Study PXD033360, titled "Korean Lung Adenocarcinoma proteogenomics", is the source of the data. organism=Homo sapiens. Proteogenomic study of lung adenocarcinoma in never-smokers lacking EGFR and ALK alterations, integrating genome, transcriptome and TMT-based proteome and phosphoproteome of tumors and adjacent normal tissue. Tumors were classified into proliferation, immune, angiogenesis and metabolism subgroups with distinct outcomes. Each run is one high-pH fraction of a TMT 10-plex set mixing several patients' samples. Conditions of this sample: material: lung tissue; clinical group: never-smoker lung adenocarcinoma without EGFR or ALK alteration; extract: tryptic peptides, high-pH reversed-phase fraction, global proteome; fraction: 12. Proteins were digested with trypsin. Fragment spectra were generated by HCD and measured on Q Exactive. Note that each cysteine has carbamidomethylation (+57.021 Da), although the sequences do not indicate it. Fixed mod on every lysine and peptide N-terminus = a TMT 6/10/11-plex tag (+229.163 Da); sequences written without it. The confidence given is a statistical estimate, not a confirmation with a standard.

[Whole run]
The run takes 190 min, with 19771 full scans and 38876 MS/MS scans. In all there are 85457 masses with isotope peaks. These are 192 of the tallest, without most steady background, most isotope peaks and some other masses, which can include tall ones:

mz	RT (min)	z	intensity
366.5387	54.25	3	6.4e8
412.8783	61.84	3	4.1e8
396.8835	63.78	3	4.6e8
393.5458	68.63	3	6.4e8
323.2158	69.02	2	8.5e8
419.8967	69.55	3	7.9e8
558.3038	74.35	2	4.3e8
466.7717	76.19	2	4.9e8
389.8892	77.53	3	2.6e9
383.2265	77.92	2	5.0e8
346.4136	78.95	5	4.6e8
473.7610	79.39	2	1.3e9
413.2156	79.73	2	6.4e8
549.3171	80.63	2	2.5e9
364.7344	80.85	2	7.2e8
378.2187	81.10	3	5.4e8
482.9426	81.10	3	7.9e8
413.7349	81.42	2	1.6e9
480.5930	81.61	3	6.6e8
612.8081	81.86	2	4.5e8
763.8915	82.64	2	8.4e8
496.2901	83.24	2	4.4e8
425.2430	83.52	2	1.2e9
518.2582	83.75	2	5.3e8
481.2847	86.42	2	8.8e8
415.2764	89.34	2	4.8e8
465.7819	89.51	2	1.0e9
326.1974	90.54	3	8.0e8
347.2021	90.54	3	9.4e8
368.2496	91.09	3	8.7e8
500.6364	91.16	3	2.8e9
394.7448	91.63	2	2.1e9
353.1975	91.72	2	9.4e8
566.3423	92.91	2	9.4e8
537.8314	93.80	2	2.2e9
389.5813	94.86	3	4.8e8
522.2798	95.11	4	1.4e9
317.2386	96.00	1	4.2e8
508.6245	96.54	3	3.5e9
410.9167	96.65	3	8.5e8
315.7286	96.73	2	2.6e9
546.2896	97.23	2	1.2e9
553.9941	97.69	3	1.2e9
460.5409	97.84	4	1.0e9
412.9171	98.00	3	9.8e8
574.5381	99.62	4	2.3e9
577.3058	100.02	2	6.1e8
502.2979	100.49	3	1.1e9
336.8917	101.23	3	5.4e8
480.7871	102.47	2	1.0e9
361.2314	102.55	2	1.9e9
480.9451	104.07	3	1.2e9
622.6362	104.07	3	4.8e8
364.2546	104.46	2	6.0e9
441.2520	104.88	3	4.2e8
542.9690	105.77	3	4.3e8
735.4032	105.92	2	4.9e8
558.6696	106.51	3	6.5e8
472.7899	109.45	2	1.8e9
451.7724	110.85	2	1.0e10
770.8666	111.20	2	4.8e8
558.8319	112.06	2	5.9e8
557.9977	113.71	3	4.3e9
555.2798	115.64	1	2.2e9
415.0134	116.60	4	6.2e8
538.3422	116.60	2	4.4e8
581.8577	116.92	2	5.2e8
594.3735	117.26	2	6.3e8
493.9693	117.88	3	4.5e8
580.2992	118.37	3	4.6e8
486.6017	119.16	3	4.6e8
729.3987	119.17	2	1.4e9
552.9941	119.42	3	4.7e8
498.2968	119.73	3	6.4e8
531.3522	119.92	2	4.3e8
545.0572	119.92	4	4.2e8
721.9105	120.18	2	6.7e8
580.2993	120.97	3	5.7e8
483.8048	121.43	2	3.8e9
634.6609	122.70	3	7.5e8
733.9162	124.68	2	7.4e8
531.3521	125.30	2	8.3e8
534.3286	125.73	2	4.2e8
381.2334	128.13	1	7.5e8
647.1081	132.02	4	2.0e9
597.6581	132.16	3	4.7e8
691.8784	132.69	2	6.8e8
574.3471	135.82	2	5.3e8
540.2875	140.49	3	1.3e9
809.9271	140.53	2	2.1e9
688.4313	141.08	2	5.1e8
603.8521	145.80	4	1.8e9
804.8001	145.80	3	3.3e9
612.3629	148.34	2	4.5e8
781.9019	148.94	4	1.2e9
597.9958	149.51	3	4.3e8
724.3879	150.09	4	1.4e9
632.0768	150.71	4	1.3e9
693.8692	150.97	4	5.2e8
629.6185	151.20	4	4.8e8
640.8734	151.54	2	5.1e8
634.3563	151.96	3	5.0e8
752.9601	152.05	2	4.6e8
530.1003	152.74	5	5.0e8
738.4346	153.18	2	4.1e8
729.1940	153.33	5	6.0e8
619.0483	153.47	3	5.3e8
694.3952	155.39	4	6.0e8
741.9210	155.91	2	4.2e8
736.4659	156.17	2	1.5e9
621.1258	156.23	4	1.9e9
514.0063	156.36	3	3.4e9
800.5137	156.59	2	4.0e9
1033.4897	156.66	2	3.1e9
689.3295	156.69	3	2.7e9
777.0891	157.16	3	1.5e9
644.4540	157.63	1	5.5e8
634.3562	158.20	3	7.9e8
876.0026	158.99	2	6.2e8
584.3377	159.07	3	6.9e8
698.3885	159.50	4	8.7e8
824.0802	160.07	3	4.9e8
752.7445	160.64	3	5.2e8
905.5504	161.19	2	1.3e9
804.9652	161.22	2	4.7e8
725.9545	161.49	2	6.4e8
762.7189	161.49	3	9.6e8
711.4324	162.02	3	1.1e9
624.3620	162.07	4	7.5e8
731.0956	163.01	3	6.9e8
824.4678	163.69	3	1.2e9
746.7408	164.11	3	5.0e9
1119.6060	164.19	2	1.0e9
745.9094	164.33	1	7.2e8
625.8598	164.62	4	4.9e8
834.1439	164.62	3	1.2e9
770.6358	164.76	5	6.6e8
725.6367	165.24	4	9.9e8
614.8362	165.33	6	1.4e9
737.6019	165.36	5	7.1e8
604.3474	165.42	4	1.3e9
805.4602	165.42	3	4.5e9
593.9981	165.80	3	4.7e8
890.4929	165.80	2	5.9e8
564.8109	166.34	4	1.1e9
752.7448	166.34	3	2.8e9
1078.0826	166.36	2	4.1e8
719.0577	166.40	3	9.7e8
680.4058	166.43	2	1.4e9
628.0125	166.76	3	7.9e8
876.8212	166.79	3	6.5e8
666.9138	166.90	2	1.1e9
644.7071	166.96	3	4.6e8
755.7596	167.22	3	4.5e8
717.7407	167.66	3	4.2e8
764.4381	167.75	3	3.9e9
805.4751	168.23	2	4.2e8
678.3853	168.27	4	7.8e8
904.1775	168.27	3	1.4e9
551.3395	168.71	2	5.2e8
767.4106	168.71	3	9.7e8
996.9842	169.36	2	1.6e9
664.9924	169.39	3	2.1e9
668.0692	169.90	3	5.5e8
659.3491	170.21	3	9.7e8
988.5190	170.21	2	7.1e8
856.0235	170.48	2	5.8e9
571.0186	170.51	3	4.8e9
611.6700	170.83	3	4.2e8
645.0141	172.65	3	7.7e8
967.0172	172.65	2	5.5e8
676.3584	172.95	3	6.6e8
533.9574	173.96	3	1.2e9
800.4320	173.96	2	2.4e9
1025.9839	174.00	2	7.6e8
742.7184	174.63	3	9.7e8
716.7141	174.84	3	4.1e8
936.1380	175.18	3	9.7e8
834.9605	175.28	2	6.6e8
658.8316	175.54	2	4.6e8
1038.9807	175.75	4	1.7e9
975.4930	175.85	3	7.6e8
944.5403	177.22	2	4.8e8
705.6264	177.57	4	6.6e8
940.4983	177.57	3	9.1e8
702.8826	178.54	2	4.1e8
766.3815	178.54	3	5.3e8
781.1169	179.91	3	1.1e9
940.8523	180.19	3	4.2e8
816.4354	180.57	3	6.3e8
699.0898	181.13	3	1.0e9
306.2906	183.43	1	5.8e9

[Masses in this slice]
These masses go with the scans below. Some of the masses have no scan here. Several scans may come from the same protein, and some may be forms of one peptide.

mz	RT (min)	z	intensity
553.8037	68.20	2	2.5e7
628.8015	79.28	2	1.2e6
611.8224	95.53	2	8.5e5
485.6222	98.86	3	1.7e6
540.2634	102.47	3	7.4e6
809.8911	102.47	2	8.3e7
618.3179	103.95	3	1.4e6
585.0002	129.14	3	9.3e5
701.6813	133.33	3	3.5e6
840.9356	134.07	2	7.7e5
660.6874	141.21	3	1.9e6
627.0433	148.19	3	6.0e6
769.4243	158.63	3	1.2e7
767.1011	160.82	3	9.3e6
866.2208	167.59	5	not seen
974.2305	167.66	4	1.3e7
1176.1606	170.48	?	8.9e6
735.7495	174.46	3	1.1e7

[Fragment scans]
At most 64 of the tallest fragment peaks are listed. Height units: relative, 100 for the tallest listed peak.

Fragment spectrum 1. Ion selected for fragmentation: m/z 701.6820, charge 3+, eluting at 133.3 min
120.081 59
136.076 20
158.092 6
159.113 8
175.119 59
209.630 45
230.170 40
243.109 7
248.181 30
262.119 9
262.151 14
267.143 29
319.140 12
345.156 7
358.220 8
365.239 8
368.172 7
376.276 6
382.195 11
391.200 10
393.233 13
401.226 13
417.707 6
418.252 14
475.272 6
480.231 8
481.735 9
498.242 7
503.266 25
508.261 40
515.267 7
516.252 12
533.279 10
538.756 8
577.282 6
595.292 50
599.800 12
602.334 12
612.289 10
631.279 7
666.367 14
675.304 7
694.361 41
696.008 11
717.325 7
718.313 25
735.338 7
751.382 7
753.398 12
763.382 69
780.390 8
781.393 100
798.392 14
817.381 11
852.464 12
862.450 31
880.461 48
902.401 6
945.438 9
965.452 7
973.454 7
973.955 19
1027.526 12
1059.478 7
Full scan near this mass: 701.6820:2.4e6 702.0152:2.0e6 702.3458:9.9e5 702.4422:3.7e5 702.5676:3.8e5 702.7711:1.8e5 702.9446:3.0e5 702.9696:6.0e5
Peptide candidates:
* YDSVSVFNGAVSDDSRR | 0.99
Protein: Procollagen C-endopeptidase enhancer 1 (PCOLCE, Q15113)
Peak identities:
120.081 59 imm(F)
136.076 20 imm(Y)
158.092 6 y1-NH3+
159.113 8 unknown
175.119 59 y1+
209.630 45 y3++
230.170 40 tag ion
243.109 7 internal-NGA
248.181 30 unknown
262.119 9 internal-FN
262.151 14 unknown
267.143 29 y4++
319.140 12 internal-FNG
345.156 7 unknown
358.220 8 unknown
365.239 8 a1+
368.172 7 y6++
376.276 6 unknown
382.195 11 unknown
391.200 10 unknown
393.233 13 b1+
401.226 13 y3-NH3+
417.707 6 y7++
418.252 14 y3+
475.272 6 unknown
480.231 8 unknown
481.735 9 y9++
498.242 7 unknown
503.266 25 unknown
508.261 40 b2+
515.267 7 y4-H2O+
516.252 12 y4-NH3+
533.279 10 y4+
538.756 8 y10++
577.282 6 b3-H2O+
595.292 50 b3+
599.800 12 unknown
602.334 12 unknown
612.289 10 y11++
631.279 7 y5-NH3+
666.367 14 a4+
675.304 7 unknown
694.361 41 b4+
696.008 11 precursor-NH3+++
717.325 7 y6-H2O+
718.313 25 y6-NH3+
735.338 7 y6+
751.382 7 unknown
753.398 12 a5+
763.382 69 b5-H2O+
780.390 8 unknown
781.393 100 b5+
798.392 14 y15++
817.381 11 y7-NH3+
852.464 12 a6+
862.450 31 b6-H2O+
880.461 48 b6+
902.401 6 unknown
945.438 9 y9-NH3+
965.452 7 unknown
973.454 7 unknown
973.955 19 unknown
1027.526 12 b7+
1059.478 7 y10-NH3+

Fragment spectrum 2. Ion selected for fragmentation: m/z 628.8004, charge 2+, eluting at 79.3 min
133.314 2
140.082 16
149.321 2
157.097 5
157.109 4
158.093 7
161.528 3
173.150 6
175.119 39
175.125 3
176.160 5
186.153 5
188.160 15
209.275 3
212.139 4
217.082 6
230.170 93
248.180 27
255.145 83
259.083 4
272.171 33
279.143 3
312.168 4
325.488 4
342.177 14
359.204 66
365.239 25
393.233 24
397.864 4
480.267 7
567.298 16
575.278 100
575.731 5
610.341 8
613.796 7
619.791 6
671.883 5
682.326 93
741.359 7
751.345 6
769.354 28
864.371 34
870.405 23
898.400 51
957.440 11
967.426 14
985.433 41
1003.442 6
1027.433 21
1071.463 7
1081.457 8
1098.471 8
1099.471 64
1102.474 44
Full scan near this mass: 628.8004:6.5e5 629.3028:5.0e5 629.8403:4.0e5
Peptide candidates:
* YSSDSESPR | 0.99
Protein: Neugrin (NGRN, Q9NPE2)
Peak identities:
133.314 2 unknown
140.082 16 unknown
149.321 2 unknown
157.097 5 unknown
157.109 4 y1-H2O+
158.093 7 y1-NH3+
161.528 3 unknown
173.150 6 unknown
175.119 39 y1+
175.125 3 unknown
176.160 5 unknown
186.153 5 unknown
188.160 15 unknown
209.275 3 unknown
212.139 4 unknown
217.082 6 internal-SE
230.170 93 tag ion
248.180 27 unknown
255.145 83 y2-NH3+
259.083 4 unknown
272.171 33 y2+
279.143 3 unknown
312.168 4 unknown
325.488 4 unknown
342.177 14 y3-NH3+
359.204 66 y3+
365.239 25 a1+
393.233 24 b1+
397.864 4 unknown
480.267 7 b2+
567.298 16 b3+
575.278 100 y5+
575.731 5 unknown
610.341 8 unknown
613.796 7 unknown
619.791 6 precursor-H2O++
671.883 5 unknown
682.326 93 b4+
741.359 7 a5+
751.345 6 b5-H2O+
769.354 28 b5+
864.371 34 y8+
870.405 23 a6+
898.400 51 b6+
957.440 11 a7+
967.426 14 b7-H2O+
985.433 41 b7+
1003.442 6 unknown
1027.433 21 unknown
1071.463 7 unknown
1081.457 8 unknown
1098.471 8 unknown
1099.471 64 unknown
1102.474 44 unknown

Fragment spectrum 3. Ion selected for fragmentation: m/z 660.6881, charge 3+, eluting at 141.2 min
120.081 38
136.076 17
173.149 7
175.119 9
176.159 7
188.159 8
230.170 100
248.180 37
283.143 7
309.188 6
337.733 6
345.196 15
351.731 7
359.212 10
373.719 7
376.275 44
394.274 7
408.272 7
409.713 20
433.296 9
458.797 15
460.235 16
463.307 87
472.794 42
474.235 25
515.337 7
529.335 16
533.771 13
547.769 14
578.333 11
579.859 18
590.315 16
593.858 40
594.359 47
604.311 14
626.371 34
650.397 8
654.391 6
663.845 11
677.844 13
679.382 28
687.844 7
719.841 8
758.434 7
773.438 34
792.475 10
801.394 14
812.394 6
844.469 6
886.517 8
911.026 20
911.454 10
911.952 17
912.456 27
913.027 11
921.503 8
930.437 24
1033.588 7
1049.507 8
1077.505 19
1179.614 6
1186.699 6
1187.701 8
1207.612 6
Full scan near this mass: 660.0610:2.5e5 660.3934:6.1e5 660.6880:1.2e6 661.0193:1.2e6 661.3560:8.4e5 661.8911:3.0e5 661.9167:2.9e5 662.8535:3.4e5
Peptide candidates:
* ETSRDEFIFYSK | 0.99
Protein: Uridine-cytidine kinase-like 1 (UCKL1, Q9NWZ5)
Peak identities:
120.081 38 imm(F)
136.076 17 imm(Y)
173.149 7 unknown
175.119 9 unknown
176.159 7 unknown
188.159 8 unknown
230.170 100 tag ion
248.180 37 unknown
283.143 7 unknown
309.188 6 unknown
337.733 6 unknown
345.196 15 unknown
351.731 7 unknown
359.212 10 b1+
373.719 7 unknown
376.275 44 y1+
394.274 7 unknown
408.272 7 unknown
409.713 20 b5++
433.296 9 unknown
458.797 15 unknown
460.235 16 unknown
463.307 87 y2+
472.794 42 unknown
474.235 25 b6++
515.337 7 unknown
529.335 16 unknown
533.771 13 unknown
547.769 14 b7++
578.333 11 unknown
579.859 18 unknown
590.315 16 unknown
593.858 40 unknown
594.359 47 unknown
604.311 14 b8++
626.371 34 y3+
650.397 8 unknown
654.391 6 unknown
663.845 11 unknown
677.844 13 b9++
679.382 28 unknown
687.844 7 unknown
719.841 8 unknown
758.434 7 unknown
773.438 34 y4+
792.475 10 unknown
801.394 14 b5-NH3+
812.394 6 unknown
844.469 6 unknown
886.517 8 y5+
911.026 20 unknown
911.454 10 unknown
911.952 17 unknown
912.456 27 unknown
913.027 11 unknown
921.503 8 unknown
930.437 24 b6-NH3+
1033.588 7 y6+
1049.507 8 unknown
1077.505 19 b7-NH3+
1179.614 6 a8+
1186.699 6 unknown
1187.701 8 unknown
1207.612 6 b8+
Likely interfering peptide: DKLELEITDSK, charge 3, m/z 660.06; its peaks: y3+ at 578.333 | y4+ at 679.382 | y6+ at 921.503 | b6+ at 1186.699

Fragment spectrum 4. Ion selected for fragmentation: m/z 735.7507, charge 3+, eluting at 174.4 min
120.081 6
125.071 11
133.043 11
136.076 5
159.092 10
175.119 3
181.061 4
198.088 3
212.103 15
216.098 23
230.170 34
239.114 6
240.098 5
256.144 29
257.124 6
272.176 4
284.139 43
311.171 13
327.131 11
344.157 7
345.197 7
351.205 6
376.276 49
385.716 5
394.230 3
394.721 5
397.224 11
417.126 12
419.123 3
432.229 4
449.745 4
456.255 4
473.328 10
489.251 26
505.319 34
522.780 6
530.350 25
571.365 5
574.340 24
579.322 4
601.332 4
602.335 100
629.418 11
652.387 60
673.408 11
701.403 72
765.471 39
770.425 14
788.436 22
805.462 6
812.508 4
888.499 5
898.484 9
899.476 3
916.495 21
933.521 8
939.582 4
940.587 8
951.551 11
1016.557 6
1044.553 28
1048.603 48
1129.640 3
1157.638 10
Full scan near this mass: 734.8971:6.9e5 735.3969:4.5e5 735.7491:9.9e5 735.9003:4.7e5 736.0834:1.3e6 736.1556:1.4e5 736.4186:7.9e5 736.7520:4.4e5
Peptide candidates:
* DSGLVSQQLPWLFEK | 0.99
Protein: Unhealthy ribosome biogenesis protein 2 homolog (URB2, Q14146)
Peak identities:
120.081 6 imm(F)
125.071 11 unknown
133.043 11 unknown
136.076 5 unknown
159.092 10 imm(W)
175.119 3 unknown
181.061 4 unknown
198.088 3 internal-SQ-H2O
212.103 15 unknown
216.098 23 internal-SQ
230.170 34 tag ion
239.114 6 unknown
240.098 5 unknown
256.144 29 internal-PW-CO
257.124 6 internal-QQ
272.176 4 unknown
284.139 43 internal-PW
311.171 13 unknown
327.131 11 unknown
344.157 7 internal-SQQ
345.197 7 b1+
351.205 6 unknown
376.276 49 y1+
385.716 5 unknown
394.230 3 unknown
394.721 5 unknown
397.224 11 internal-LPW
417.126 12 unknown
419.123 3 unknown
432.229 4 b2+
449.745 4 unknown
456.255 4 unknown
473.328 10 unknown
489.251 26 b3+
505.319 34 y2+
522.780 6 unknown
530.350 25 unknown
571.365 5 unknown
574.340 24 a4+
579.322 4 unknown
601.332 4 unknown
602.335 100 b4+
629.418 11 unknown
652.387 60 y3+
673.408 11 a5+
701.403 72 b5+
765.471 39 y4+
770.425 14 b6-H2O+
788.436 22 b6+
805.462 6 unknown
812.508 4 unknown
888.499 5 a7+
898.484 9 b7-H2O+
899.476 3 b7-NH3+
916.495 21 b7+
933.521 8 unknown
939.582 4 unknown
940.587 8 unknown
951.551 11 y5+
1016.557 6 a8+
1044.553 28 b8+
1048.603 48 y6+
1129.640 3 a9+
1157.638 10 b9+

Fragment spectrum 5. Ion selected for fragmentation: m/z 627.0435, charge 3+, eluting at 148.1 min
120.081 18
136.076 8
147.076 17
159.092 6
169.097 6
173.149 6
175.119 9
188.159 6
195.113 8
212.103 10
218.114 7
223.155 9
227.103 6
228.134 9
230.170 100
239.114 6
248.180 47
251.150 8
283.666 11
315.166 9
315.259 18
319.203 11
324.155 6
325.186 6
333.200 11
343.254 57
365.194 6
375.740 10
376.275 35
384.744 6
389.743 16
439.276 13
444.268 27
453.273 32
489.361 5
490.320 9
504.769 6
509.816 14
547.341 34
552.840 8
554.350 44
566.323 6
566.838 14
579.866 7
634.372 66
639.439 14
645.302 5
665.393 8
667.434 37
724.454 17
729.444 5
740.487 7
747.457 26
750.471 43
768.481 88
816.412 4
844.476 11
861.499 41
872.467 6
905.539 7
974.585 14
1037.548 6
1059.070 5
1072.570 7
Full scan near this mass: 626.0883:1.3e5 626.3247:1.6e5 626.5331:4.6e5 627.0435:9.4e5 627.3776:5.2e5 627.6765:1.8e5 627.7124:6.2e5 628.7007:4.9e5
Peptide candidates:
* LPNLTHLNLSGNK | 0.99
Protein: Acidic leucine-rich nuclear phosphoprotein 32 family member B (ANP32B, Q92688)
Peak identities:
120.081 18 unknown
136.076 8 unknown
147.076 17 unknown
159.092 6 unknown
169.097 6 unknown
173.149 6 unknown
175.119 9 unknown
188.159 6 unknown
195.113 8 unknown
212.103 10 internal-PN
218.114 7 unknown
223.155 9 internal-HL-CO
227.103 6 unknown
228.134 9 internal-NL
230.170 100 tag ion
239.114 6 internal-TH
248.180 47 unknown
251.150 8 internal-HL
283.666 11 unknown
315.166 9 internal-NLS
315.259 18 a1+
319.203 11 unknown
324.155 6 unknown
325.186 6 internal-PNL
333.200 11 unknown
343.254 57 b1+
365.194 6 internal-HLN
375.740 10 unknown
376.275 35 y1+
384.744 6 unknown
389.743 16 unknown
439.276 13 unknown
444.268 27 b6-H2O++
453.273 32 b6++
489.361 5 unknown
490.320 9 y2+
504.769 6 unknown
509.816 14 b7++
547.341 34 y3+
552.840 8 unknown
554.350 44 b3+
566.323 6 unknown
566.838 14 b8++
579.866 7 unknown
634.372 66 y4+
639.439 14 a4+
645.302 5 unknown
665.393 8 unknown
667.434 37 b4+
724.454 17 unknown
729.444 5 y5-H2O+
740.487 7 a5+
747.457 26 y5+
750.471 43 b5-H2O+
768.481 88 b5+
816.412 4 unknown
844.476 11 y6-NH3+
861.499 41 y6+
872.467 6 unknown
905.539 7 b6+
974.585 14 y7+
1037.548 6 unknown
1059.070 5 unknown
1072.570 7 unknown

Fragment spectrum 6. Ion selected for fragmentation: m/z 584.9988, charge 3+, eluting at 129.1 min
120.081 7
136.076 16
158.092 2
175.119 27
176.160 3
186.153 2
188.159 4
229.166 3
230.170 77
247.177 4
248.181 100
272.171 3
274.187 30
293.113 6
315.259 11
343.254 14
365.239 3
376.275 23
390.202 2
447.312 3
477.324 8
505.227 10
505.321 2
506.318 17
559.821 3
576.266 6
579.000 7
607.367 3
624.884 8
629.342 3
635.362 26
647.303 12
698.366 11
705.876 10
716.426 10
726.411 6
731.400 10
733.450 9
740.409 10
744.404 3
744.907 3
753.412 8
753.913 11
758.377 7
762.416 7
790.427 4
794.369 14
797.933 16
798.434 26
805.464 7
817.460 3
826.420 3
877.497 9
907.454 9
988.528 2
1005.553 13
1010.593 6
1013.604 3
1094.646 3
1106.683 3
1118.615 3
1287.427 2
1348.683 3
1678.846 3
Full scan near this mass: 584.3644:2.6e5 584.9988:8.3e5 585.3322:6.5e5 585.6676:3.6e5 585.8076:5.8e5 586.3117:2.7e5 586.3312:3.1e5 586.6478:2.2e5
Peptide candidates:
* CDAAFIIGSGRK | 0.99
Protein: Unhealthy ribosome biogenesis protein 2 homolog (URB2, Q14146)
Peak identities:
120.081 7 imm(F)
136.076 16 unknown
158.092 2 unknown
175.119 27 unknown
176.160 3 unknown
186.153 2 unknown
188.159 4 unknown
229.166 3 unknown
230.170 77 tag ion
247.177 4 unknown
248.181 100 unknown
272.171 3 unknown
274.187 30 unknown
293.113 6 unknown
315.259 11 unknown
343.254 14 unknown
365.239 3 unknown
376.275 23 y1+
390.202 2 b1+
447.312 3 unknown
477.324 8 unknown
505.227 10 b2+
505.321 2 unknown
506.318 17 unknown
559.821 3 unknown
576.266 6 b3+
579.000 7 precursor-H2O+++
607.367 3 unknown
624.884 8 y10++
629.342 3 unknown
635.362 26 unknown
647.303 12 b4+
698.366 11 unknown
705.876 10 unknown
716.426 10 y5-NH3+
726.411 6 unknown
731.400 10 unknown
733.450 9 y5+
740.409 10 unknown
744.404 3 unknown
744.907 3 unknown
753.412 8 unknown
753.913 11 unknown
758.377 7 unknown
762.416 7 unknown
790.427 4 unknown
794.369 14 b5+
797.933 16 unknown
798.434 26 unknown
805.464 7 unknown
817.460 3 unknown
826.420 3 unknown
877.497 9 unknown
907.454 9 b6+
988.528 2 unknown
1005.553 13 unknown
1010.593 6 unknown
1013.604 3 unknown
1094.646 3 unknown
1106.683 3 y8+
1118.615 3 unknown
1287.427 2 unknown
1348.683 3 unknown
1678.846 3 unknown

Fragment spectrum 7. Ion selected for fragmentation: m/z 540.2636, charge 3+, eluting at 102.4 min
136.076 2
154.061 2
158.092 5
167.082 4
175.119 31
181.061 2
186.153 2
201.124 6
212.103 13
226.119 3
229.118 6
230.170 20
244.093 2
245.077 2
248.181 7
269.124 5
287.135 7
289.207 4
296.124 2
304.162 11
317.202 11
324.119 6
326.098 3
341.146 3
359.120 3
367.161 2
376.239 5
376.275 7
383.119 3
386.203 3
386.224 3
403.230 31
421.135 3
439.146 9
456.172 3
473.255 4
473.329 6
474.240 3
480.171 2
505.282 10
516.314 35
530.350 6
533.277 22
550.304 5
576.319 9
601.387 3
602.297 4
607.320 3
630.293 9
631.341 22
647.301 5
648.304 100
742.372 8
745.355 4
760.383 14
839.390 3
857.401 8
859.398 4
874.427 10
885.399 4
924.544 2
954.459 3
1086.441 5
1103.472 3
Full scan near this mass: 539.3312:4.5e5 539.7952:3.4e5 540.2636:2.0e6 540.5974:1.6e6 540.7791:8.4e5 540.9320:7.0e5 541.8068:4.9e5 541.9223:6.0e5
Peptide candidates:
* SSEDPNEDIVER | 0.99
Protein: Immunoglobulin J chain (JCHAIN, P01591)
Peak identities:
136.076 2 unknown
154.061 2 unknown
158.092 5 y1-NH3+
167.082 4 unknown
175.119 31 y1+
181.061 2 unknown
186.153 2 unknown
201.124 6 internal-DI-CO
212.103 13 internal-PN
226.119 3 unknown
229.118 6 internal-DI
230.170 20 tag ion
244.093 2 internal-NE
245.077 2 internal-ED
248.181 7 unknown
269.124 5 unknown
287.135 7 y2-NH3+
289.207 4 a1+
296.124 2 unknown
304.162 11 y2+
317.202 11 b1+
324.119 6 unknown
326.098 3 unknown
341.146 3 internal-PNE
359.120 3 internal-NED
367.161 2 unknown
376.239 5 a2+
376.275 7 unknown
383.119 3 unknown
386.203 3 y3-NH3+
386.224 3 b2-H2O+
403.230 31 y3+
421.135 3 unknown
439.146 9 unknown
456.172 3 internal-EDPN
473.255 4 unknown
473.329 6 unknown
474.240 3 unknown
480.171 2 unknown
505.282 10 a3+
516.314 35 y4+
530.350 6 unknown
533.277 22 b3+
550.304 5 unknown
576.319 9 unknown
601.387 3 unknown
602.297 4 unknown
607.320 3 unknown
630.293 9 b4-H2O+
631.341 22 y5+
647.301 5 unknown
648.304 100 b4+
742.372 8 y6-H2O+
745.355 4 b5+
760.383 14 y6+
839.390 3 unknown
857.401 8 y7-NH3+
859.398 4 b6+
874.427 10 y7+
885.399 4 unknown
924.544 2 unknown
954.459 3 y8-NH3+
1086.441 5 b8-NH3+
1103.472 3 b8+

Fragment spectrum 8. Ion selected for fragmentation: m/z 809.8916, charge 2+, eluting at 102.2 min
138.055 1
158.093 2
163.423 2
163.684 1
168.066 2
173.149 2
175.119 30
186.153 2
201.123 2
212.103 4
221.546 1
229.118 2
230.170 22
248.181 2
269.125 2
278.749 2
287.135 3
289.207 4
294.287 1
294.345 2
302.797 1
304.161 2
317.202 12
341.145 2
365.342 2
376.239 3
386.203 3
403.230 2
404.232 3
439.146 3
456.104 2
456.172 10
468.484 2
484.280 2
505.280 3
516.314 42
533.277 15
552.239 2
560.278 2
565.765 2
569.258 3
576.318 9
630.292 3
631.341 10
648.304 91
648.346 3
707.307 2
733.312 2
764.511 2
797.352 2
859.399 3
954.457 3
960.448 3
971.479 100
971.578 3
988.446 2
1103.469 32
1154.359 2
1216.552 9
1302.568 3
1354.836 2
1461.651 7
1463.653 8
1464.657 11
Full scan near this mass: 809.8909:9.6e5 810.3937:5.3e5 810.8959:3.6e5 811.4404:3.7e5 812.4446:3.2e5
Same neutral mass as scan 7, at another charge and at about the same time. Shared peaks include that scan's b4+, b6+, b8+, y1+, y2+, y3+, y4+ and y5+.
Peptide candidates:
* SSEDPNEDIVER | 0.99
Protein: Immunoglobulin J chain (JCHAIN, P01591)
Peak identities:
138.055 1 unknown
158.093 2 y1-NH3+
163.423 2 unknown
163.684 1 unknown
168.066 2 unknown
173.149 2 unknown
175.119 30 y1+
186.153 2 unknown
201.123 2 internal-DI-CO
212.103 4 internal-PN
221.546 1 unknown
229.118 2 internal-DI
230.170 22 tag ion
248.181 2 unknown
269.125 2 unknown
278.749 2 unknown
287.135 3 y2-NH3+
289.207 4 a1+
294.287 1 unknown
294.345 2 unknown
302.797 1 unknown
304.161 2 y2+
317.202 12 b1+
341.145 2 internal-PNE
365.342 2 unknown
376.239 3 a2+
386.203 3 y3-NH3+
403.230 2 y3+
404.232 3 b2+
439.146 3 unknown
456.104 2 unknown
456.172 10 internal-EDPN
468.484 2 unknown
484.280 2 unknown
505.280 3 a3+
516.314 42 y4+
533.277 15 b3+
552.239 2 unknown
560.278 2 unknown
565.765 2 unknown
569.258 3 internal-PNEDI
576.318 9 unknown
630.292 3 b4-H2O+
631.341 10 y5+
648.304 91 b4+
648.346 3 unknown
707.307 2 unknown
733.312 2 unknown
764.511 2 unknown
797.352 2 unknown
859.399 3 b6+
954.457 3 y8-NH3+
960.448 3 a7+
971.479 100 y8+
971.578 3 unknown
988.446 2 b7+
1103.469 32 b8+
1154.359 2 unknown
1216.552 9 b9+
1302.568 3 y11+
1354.836 2 unknown
1461.651 7 unknown
1463.653 8 unknown
1464.657 11 unknown

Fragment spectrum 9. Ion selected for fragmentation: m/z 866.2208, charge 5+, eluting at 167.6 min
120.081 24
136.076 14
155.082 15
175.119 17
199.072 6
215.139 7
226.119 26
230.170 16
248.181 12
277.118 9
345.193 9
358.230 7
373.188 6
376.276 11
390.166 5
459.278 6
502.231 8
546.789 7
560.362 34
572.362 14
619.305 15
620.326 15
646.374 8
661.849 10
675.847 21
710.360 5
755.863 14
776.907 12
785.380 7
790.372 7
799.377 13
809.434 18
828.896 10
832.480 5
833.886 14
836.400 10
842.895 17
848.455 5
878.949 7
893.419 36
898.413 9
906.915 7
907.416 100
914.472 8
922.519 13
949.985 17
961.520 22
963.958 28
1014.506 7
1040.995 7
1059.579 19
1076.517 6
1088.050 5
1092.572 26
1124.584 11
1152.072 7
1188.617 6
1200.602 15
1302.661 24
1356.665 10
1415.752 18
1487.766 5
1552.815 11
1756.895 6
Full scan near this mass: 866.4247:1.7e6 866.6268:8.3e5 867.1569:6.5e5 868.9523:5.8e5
Peptide candidates:
* QFDTDRSGTICSSELPGAFEAAGFHLNEHLYNMIIR at M+1 | 0.99
Protein: Calpain small subunit 1 (CAPNS1, P04632)
Peak identities:
120.081 24 imm(F)
136.076 14 imm(Y)
155.082 15 internal-PG
175.119 17 y1+
199.072 6 unknown
215.139 7 internal-TI
226.119 26 internal-PGA
230.170 16 tag ion
248.181 12 unknown
277.118 9 internal-FE
345.193 9 unknown
358.230 7 b1+
373.188 6 internal-PGAF
376.276 11 unknown
390.166 5 unknown
459.278 6 unknown
502.231 8 internal-PGAFE
546.789 7 unknown
560.362 34 unknown
572.362 14 unknown
619.305 15 b9++
620.326 15 b3+
646.374 8 y5+
661.849 10 unknown
675.847 21 b10++
710.360 5 unknown
755.863 14 b11++
776.907 12 y12++
785.380 7 unknown
790.372 7 b12-H2O++
799.377 13 b12++
809.434 18 y6+
828.896 10 unknown
832.480 5 unknown
833.886 14 b13-H2O++
836.400 10 b5+
842.895 17 b13++
848.455 5 unknown
878.949 7 y14++
893.419 36 unknown
898.413 9 b14-H2O++
906.915 7 unknown
907.416 100 b14++
914.472 8 y15++
922.519 13 y7+
949.985 17 y16++
961.520 22 unknown
963.958 28 b15++
1014.506 7 y17++
1040.995 7 b17++
1059.579 19 y8+
1076.517 6 b18++
1088.050 5 y18++
1092.572 26 unknown
1124.584 11 unknown
1152.072 7 y20++
1188.617 6 y9+
1200.602 15 y21++
1302.661 24 y10+
1356.665 10 y24-NH3++
1415.752 18 y11+
1487.766 5 unknown
1552.815 11 y12+
1756.895 6 y14+

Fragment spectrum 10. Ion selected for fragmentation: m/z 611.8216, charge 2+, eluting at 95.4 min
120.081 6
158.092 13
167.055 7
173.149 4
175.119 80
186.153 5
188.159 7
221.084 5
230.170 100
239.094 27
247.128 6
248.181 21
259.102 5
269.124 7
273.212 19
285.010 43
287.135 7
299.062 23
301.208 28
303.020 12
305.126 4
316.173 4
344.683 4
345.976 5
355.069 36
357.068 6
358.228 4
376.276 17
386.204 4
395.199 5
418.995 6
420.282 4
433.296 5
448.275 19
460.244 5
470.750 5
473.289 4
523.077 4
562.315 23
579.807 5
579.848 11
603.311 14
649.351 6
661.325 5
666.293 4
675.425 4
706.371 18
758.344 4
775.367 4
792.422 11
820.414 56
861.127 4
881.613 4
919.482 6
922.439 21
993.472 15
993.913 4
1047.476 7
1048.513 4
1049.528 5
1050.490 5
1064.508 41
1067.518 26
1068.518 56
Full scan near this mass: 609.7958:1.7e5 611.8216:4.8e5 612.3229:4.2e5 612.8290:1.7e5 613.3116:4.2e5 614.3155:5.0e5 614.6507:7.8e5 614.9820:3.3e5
Peptide candidates:
* AFNSGNVER | 0.99
Protein: 26S proteasome non-ATPase regulatory subunit 13 (PSMD13, Q9UNM6)
Peak identities:
120.081 6 imm(F)
158.092 13 y1-NH3+
167.055 7 unknown
173.149 4 unknown
175.119 80 y1+
186.153 5 unknown
188.159 7 unknown
221.084 5 unknown
230.170 100 tag ion
239.094 27 unknown
247.128 6 unknown
248.181 21 unknown
259.102 5 internal-NSG
269.124 7 unknown
273.212 19 a1+
285.010 43 unknown
287.135 7 y2-NH3+
299.062 23 unknown
301.208 28 b1+
303.020 12 unknown
305.126 4 unknown
316.173 4 unknown
344.683 4 unknown
345.976 5 unknown
355.069 36 unknown
357.068 6 unknown
358.228 4 unknown
376.276 17 unknown
386.204 4 y3-NH3+
395.199 5 unknown
418.995 6 unknown
420.282 4 a2+
433.296 5 unknown
448.275 19 b2+
460.244 5 unknown
470.750 5 unknown
473.289 4 unknown
523.077 4 unknown
562.315 23 b3+
579.807 5 unknown
579.848 11 unknown
603.311 14 precursor-NH3++
649.351 6 b4+
661.325 5 y6+
666.293 4 unknown
675.425 4 unknown
706.371 18 b5+
758.344 4 y7-NH3+
775.367 4 y7+
792.422 11 a6+
820.414 56 b6+
861.127 4 unknown
881.613 4 unknown
919.482 6 b7+
922.439 21 y8+
993.472 15 unknown
993.913 4 unknown
1047.476 7 unknown
1048.513 4 unknown
1049.528 5 unknown
1050.490 5 unknown
1064.508 41 unknown
1067.518 26 unknown
1068.518 56 unknown

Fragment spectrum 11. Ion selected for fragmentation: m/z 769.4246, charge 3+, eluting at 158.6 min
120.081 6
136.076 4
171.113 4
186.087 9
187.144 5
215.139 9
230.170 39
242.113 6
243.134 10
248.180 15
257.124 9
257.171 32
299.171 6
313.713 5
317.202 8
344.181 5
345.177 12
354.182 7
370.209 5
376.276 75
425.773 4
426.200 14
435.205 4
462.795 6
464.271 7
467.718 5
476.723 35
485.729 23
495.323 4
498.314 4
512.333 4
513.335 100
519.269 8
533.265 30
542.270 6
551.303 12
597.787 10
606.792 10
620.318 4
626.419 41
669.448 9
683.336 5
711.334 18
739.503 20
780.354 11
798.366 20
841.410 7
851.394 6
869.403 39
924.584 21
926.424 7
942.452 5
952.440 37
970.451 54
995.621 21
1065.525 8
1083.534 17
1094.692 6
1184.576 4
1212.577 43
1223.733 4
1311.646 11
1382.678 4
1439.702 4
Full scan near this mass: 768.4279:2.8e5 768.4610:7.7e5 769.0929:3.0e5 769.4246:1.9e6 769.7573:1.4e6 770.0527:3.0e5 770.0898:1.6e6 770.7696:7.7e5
Peptide candidates:
* SFSCSATLEVAGQLIHK | 0.99
Protein: Intercellular adhesion molecule 1 (ICAM1, P05362)
Peak identities:
120.081 6 imm(F)
136.076 4 unknown
171.113 4 internal-VA
186.087 9 internal-GQ
187.144 5 internal-TL-CO
215.139 9 internal-TL
230.170 39 tag ion
242.113 6 unknown
243.134 10 internal-LE
248.180 15 unknown
257.124 9 internal-AGQ
257.171 32 y2++
299.171 6 internal-GQL
313.713 5 y3++
317.202 8 b1+
344.181 5 internal-TLE
345.177 12 unknown
354.182 7 unknown
370.209 5 internal-AGQL
376.276 75 y1+
425.773 4 y5-NH3++
426.200 14 unknown
435.205 4 unknown
462.795 6 y6++
464.271 7 b2+
467.718 5 unknown
476.723 35 unknown
485.729 23 unknown
495.323 4 y2-H2O+
498.314 4 y7++
512.333 4 unknown
513.335 100 y2+
519.269 8 unknown
533.265 30 unknown
542.270 6 unknown
551.303 12 b3+
597.787 10 unknown
606.792 10 unknown
620.318 4 unknown
626.419 41 y3+
669.448 9 unknown
683.336 5 a4+
711.334 18 b4+
739.503 20 y4+
780.354 11 b5-H2O+
798.366 20 b5+
841.410 7 a6+
851.394 6 b6-H2O+
869.403 39 b6+
924.584 21 y6+
926.424 7 unknown
942.452 5 a7+
952.440 37 b7-H2O+
970.451 54 b7+
995.621 21 y7+
1065.525 8 b8-H2O+
1083.534 17 b8+
1094.692 6 y8+
1184.576 4 a9+
1212.577 43 b9+
1223.733 4 y9+
1311.646 11 b10+
1382.678 4 b11+
1439.702 4 b12+

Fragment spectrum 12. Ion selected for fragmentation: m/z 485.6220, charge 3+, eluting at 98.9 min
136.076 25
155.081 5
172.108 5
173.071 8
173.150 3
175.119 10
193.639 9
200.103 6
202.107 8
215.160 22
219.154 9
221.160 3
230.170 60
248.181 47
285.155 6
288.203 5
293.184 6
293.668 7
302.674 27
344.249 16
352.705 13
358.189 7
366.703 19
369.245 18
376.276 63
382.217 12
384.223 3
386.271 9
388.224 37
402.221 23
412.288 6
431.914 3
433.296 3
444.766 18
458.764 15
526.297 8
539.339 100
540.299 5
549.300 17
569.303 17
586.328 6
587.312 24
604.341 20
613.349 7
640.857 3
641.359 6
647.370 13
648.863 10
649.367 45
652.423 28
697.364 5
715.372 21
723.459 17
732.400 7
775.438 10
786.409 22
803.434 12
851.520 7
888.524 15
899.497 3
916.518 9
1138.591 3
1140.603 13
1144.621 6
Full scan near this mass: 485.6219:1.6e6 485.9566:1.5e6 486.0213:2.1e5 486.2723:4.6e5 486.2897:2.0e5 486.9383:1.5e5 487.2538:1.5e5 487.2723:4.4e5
Peptide candidates:
* RW[Dioxidation]QAIYK | 0.90
Protein: Calpain small subunit 1 (CAPNS1, P04632)
Peak identities:
136.076 25 imm(Y)
155.081 5 unknown
172.108 5 internal-QA-CO
173.071 8 unknown
173.150 3 unknown
175.119 10 unknown
193.639 9 b1++
200.103 6 internal-QA
202.107 8 unknown
215.160 22 unknown
219.154 9 unknown
221.160 3 unknown
230.170 60 tag ion
248.181 47 unknown
285.155 6 unknown
288.203 5 unknown
293.184 6 unknown
293.668 7 b2-H2O++
302.674 27 b2++
344.249 16 unknown
352.705 13 unknown
358.189 7 b3-NH3++
366.703 19 b3++
369.245 18 unknown
376.276 63 y1+
382.217 12 unknown
384.223 3 unknown
386.271 9 b1+
388.224 37 unknown
402.221 23 b4++
412.288 6 unknown
431.914 3 unknown
433.296 3 unknown
444.766 18 unknown
458.764 15 b5++
526.297 8 unknown
539.339 100 y2+
540.299 5 b6++
549.300 17 unknown
569.303 17 unknown
586.328 6 b2-H2O+
587.312 24 b2-NH3+
604.341 20 b2+
613.349 7 unknown
640.857 3 unknown
641.359 6 unknown
647.370 13 unknown
648.863 10 unknown
649.367 45 unknown
652.423 28 y3+
697.364 5 unknown
715.372 21 b3-NH3+
723.459 17 y4+
732.400 7 b3+
775.438 10 a4+
786.409 22 b4-NH3+
803.434 12 b4+
851.520 7 y5+
888.524 15 a5+
899.497 3 b5-NH3+
916.518 9 b5+
1138.591 3 unknown
1140.603 13 unknown
1144.621 6 unknown

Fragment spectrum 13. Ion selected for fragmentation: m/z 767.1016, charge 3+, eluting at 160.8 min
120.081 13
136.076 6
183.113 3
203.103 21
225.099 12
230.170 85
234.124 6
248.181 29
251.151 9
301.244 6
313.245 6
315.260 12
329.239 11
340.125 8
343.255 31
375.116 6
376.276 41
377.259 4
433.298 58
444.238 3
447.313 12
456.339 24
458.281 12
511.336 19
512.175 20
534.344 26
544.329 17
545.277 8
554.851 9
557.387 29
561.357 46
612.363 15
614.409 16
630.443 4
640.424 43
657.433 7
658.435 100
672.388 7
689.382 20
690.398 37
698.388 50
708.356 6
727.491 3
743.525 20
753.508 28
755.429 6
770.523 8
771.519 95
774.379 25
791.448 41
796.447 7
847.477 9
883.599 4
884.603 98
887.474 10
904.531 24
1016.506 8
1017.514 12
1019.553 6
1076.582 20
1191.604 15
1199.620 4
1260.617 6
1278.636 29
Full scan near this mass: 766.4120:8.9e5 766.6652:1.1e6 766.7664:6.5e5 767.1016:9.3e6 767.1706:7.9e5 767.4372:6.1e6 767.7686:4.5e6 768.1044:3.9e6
Peptide candidates:
* LLTTILHSDGDLTEQGK | 0.99
Protein: Sister chromatid cohesion protein PDS5 homolog B (PDS5B, Q9NTI5)
Peak identities:
120.081 13 unknown
136.076 6 unknown
183.113 3 unknown
203.103 21 internal-TT
225.099 12 internal-HS
230.170 85 tag ion
234.124 6 unknown
248.181 29 unknown
251.151 9 internal-LH
301.244 6 unknown
313.245 6 unknown
315.260 12 a1+
329.239 11 unknown
340.125 8 internal-HSD
343.255 31 b1+
375.116 6 internal-SDGD
376.276 41 y1+
377.259 4 unknown
433.298 58 y2+
444.238 3 unknown
447.313 12 unknown
456.339 24 b2+
458.281 12 unknown
511.336 19 b7++
512.175 20 unknown
534.344 26 unknown
544.329 17 y3-NH3+
545.277 8 unknown
554.851 9 b8++
557.387 29 b3+
561.357 46 y3+
612.363 15 b9++
614.409 16 unknown
630.443 4 a4+
640.424 43 b4-H2O+
657.433 7 unknown
658.435 100 b4+
672.388 7 y4-H2O+
689.382 20 b11-H2O++
690.398 37 y4+
698.388 50 b11++
708.356 6 y11++
727.491 3 unknown
743.525 20 a5+
753.508 28 b5-H2O+
755.429 6 unknown
770.523 8 unknown
771.519 95 b5+
774.379 25 unknown
791.448 41 y5+
796.447 7 b13-H2O++
847.477 9 unknown
883.599 4 unknown
884.603 98 b6+
887.474 10 unknown
904.531 24 y6+
1016.506 8 unknown
1017.514 12 unknown
1019.553 6 y7+
1076.582 20 y8+
1191.604 15 y9+
1199.620 4 unknown
1260.617 6 y10-H2O+
1278.636 29 y10+

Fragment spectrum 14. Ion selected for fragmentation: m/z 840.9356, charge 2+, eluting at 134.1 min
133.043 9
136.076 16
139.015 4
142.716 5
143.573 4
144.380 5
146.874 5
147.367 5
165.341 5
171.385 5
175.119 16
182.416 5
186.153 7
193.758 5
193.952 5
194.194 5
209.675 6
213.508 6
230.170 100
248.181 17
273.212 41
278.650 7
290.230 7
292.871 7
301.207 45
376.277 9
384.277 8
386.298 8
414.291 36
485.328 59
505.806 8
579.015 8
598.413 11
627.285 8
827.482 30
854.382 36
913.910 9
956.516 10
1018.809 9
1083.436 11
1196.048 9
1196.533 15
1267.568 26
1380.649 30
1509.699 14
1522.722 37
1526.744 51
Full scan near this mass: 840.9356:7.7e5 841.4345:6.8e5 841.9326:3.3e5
Peptide candidates:
* ALAINDECYQVR | 0.99
Protein: Sister chromatid cohesion protein PDS5 homolog B (PDS5B, Q9NTI5)
Peak identities:
133.043 9 imm(C(cam))
136.076 16 imm(Y)
139.015 4 unknown
142.716 5 unknown
143.573 4 unknown
144.380 5 unknown
146.874 5 unknown
147.367 5 unknown
165.341 5 unknown
171.385 5 unknown
175.119 16 y1+
182.416 5 unknown
186.153 7 unknown
193.758 5 unknown
193.952 5 unknown
194.194 5 unknown
209.675 6 unknown
213.508 6 unknown
230.170 100 tag ion
248.181 17 unknown
273.212 41 a1+
278.650 7 unknown
290.230 7 unknown
292.871 7 unknown
301.207 45 b1+
376.277 9 unknown
384.277 8 unknown
386.298 8 a2+
414.291 36 b2+
485.328 59 b3+
505.806 8 unknown
579.015 8 unknown
598.413 11 b4+
627.285 8 unknown
827.482 30 b6+
854.382 36 y6+
913.910 9 unknown
956.516 10 b7+
1018.809 9 unknown
1083.436 11 unknown
1196.048 9 unknown
1196.533 15 y9+
1267.568 26 y10+
1380.649 30 y11+
1509.699 14 unknown
1522.722 37 unknown
1526.744 51 unknown

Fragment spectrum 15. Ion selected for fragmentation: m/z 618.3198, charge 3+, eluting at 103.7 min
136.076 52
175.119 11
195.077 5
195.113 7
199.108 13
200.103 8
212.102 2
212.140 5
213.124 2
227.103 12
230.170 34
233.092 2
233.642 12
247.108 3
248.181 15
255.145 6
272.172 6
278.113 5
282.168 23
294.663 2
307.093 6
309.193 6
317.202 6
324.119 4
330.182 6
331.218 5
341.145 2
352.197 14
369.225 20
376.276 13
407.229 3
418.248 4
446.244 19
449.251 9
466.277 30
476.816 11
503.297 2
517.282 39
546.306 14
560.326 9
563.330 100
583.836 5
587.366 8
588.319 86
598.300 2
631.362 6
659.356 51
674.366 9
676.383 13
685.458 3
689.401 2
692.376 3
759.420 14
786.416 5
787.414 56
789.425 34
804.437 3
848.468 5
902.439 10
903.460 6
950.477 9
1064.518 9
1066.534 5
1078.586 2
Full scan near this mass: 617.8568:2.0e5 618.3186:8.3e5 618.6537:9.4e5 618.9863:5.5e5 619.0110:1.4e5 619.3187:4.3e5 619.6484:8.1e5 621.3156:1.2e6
Peptide candidates:
* SEAAAQYNPEPPPPR | 0.99
Protein: Calpain small subunit 1 (CAPNS1, P04632)
Peak identities:
136.076 52 imm(Y)
175.119 11 y1+
195.077 5 unknown
195.113 7 internal-PP
199.108 13 internal-PE-CO
200.103 8 internal-AQ
212.102 2 internal-NP
212.140 5 unknown
213.124 2 unknown
227.103 12 internal-PE
230.170 34 tag ion
233.092 2 unknown
233.642 12 y4++
247.108 3 unknown
248.181 15 unknown
255.145 6 y2-NH3+
272.172 6 y2+
278.113 5 internal-YN
282.168 23 y5++
294.663 2 unknown
307.093 6 unknown
309.193 6 unknown
317.202 6 b1+
324.119 4 unknown
330.182 6 unknown
331.218 5 unknown
341.145 2 internal-NPE
352.197 14 y3-NH3+
369.225 20 y3+
376.276 13 unknown
407.229 3 unknown
418.248 4 a2+
446.244 19 b2+
449.251 9 y4-NH3+
466.277 30 y4+
476.816 11 unknown
503.297 2 unknown
517.282 39 b3+
546.306 14 y5-NH3+
560.326 9 a4+
563.330 100 y5+
583.836 5 unknown
587.366 8 unknown
588.319 86 b4+
598.300 2 unknown
631.362 6 a5+
659.356 51 b5+
674.366 9 y6-H2O+
676.383 13 unknown
685.458 3 unknown
689.401 2 unknown
692.376 3 y6+
759.420 14 a6+
786.416 5 unknown
787.414 56 b6+
789.425 34 y7+
804.437 3 unknown
848.468 5 unknown
902.439 10 unknown
903.460 6 y8+
950.477 9 b7+
1064.518 9 b8+
1066.534 5 y9+
1078.586 2 unknown

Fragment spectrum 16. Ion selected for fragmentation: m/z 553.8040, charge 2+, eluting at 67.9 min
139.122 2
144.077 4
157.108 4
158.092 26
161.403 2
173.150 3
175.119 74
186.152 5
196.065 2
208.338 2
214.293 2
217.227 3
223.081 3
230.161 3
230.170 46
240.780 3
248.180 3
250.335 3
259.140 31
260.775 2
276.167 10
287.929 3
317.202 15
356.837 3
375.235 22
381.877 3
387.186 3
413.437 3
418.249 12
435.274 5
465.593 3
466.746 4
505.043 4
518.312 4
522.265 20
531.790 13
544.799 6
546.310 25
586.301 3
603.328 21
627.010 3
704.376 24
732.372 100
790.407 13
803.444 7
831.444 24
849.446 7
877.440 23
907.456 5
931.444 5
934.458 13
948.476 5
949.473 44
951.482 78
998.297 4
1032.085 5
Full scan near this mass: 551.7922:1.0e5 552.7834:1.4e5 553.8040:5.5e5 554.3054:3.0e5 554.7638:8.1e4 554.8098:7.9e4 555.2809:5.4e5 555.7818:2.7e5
Peptide candidates:
* STQGEVTR | 0.99
Protein: Intercellular adhesion molecule 1 (ICAM1, P05362)
Peak identities:
139.122 2 unknown
144.077 4 unknown
157.108 4 y1-H2O+
158.092 26 y1-NH3+
161.403 2 unknown
173.150 3 unknown
175.119 74 y1+
186.152 5 unknown
196.065 2 unknown
208.338 2 unknown
214.293 2 unknown
217.227 3 unknown
223.081 3 unknown
230.161 3 unknown
230.170 46 tag ion
240.780 3 unknown
248.180 3 unknown
250.335 3 unknown
259.140 31 y2-NH3+
260.775 2 unknown
276.167 10 y2+
287.929 3 unknown
317.202 15 b1+
356.837 3 unknown
375.235 22 y3+
381.877 3 unknown
387.186 3 internal-GEVT
413.437 3 unknown
418.249 12 b2+
435.274 5 unknown
465.593 3 unknown
466.746 4 unknown
505.043 4 unknown
518.312 4 a3+
522.265 20 unknown
531.790 13 unknown
544.799 6 precursor-H2O++
546.310 25 b3+
586.301 3 b4-NH3+
603.328 21 b4+
627.010 3 unknown
704.376 24 a5+
732.372 100 b5+
790.407 13 y7+
803.444 7 a6+
831.444 24 b6+
849.446 7 unknown
877.440 23 unknown
907.456 5 unknown
931.444 5 unknown
934.458 13 unknown
948.476 5 unknown
949.473 44 unknown
951.482 78 unknown
998.297 4 unknown
1032.085 5 unknown

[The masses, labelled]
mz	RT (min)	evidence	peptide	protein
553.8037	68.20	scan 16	STQGEVTR	ICAM1
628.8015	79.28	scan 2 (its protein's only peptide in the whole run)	YSSDSESPR	NGRN (rests on one peptide)
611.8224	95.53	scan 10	AFNSGNVER	PSMD13
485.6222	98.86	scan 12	RW[Dioxidation]QAIYK	CAPNS1
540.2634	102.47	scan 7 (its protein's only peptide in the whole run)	SSEDPNEDIVER	JCHAIN (rests on one peptide)
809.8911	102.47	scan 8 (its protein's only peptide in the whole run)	SSEDPNEDIVER	JCHAIN (rests on one peptide)
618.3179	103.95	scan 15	SEAAAQYNPEPPPPR	CAPNS1
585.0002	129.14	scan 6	CDAAFIIGSGRK	URB2
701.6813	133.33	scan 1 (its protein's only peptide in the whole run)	YDSVSVFNGAVSDDSRR	PCOLCE (rests on one peptide)
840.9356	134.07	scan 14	ALAINDECYQVR	PDS5B
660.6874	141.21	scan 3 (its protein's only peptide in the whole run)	ETSRDEFIFYSK	UCKL1 (rests on one peptide)
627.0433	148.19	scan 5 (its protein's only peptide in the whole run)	LPNLTHLNLSGNK	ANP32B (rests on one peptide)
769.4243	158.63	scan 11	SFSCSATLEVAGQLIHK	ICAM1
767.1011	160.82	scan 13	LLTTILHSDGDLTEQGK	PDS5B
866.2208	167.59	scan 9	QFDTDRSGTICSSELPGAFEAAGFHLNEHLYNMIIR at M+1	CAPNS1
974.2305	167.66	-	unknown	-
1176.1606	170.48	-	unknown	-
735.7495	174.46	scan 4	DSGLVSQQLPWLFEK	URB2

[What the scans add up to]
- Scans 4 and 6: 2 peptides of Unhealthy ribosome biogenesis protein 2 homolog (URB2, Q14146). These scans cover residues 702-713 and 830-844 of its 1524 residues.
- Scans 9, 12 and 15: 3 peptides of Calpain small subunit 1 (CAPNS1, P04632). These scans cover residues 70-84 and 173-215 of its 268 residues.
- Scans 11 and 16: 2 peptides of Intercellular adhesion molecule 1 (ICAM1, P05362). These scans cover residues 368-384 and 461-468 of its 532 residues.
- Scans 13 and 14: 2 peptides of Sister chromatid cohesion protein PDS5 homolog B (PDS5B, Q9NTI5). These scans cover residues 853-869 and 908-919 of its 1447 residues.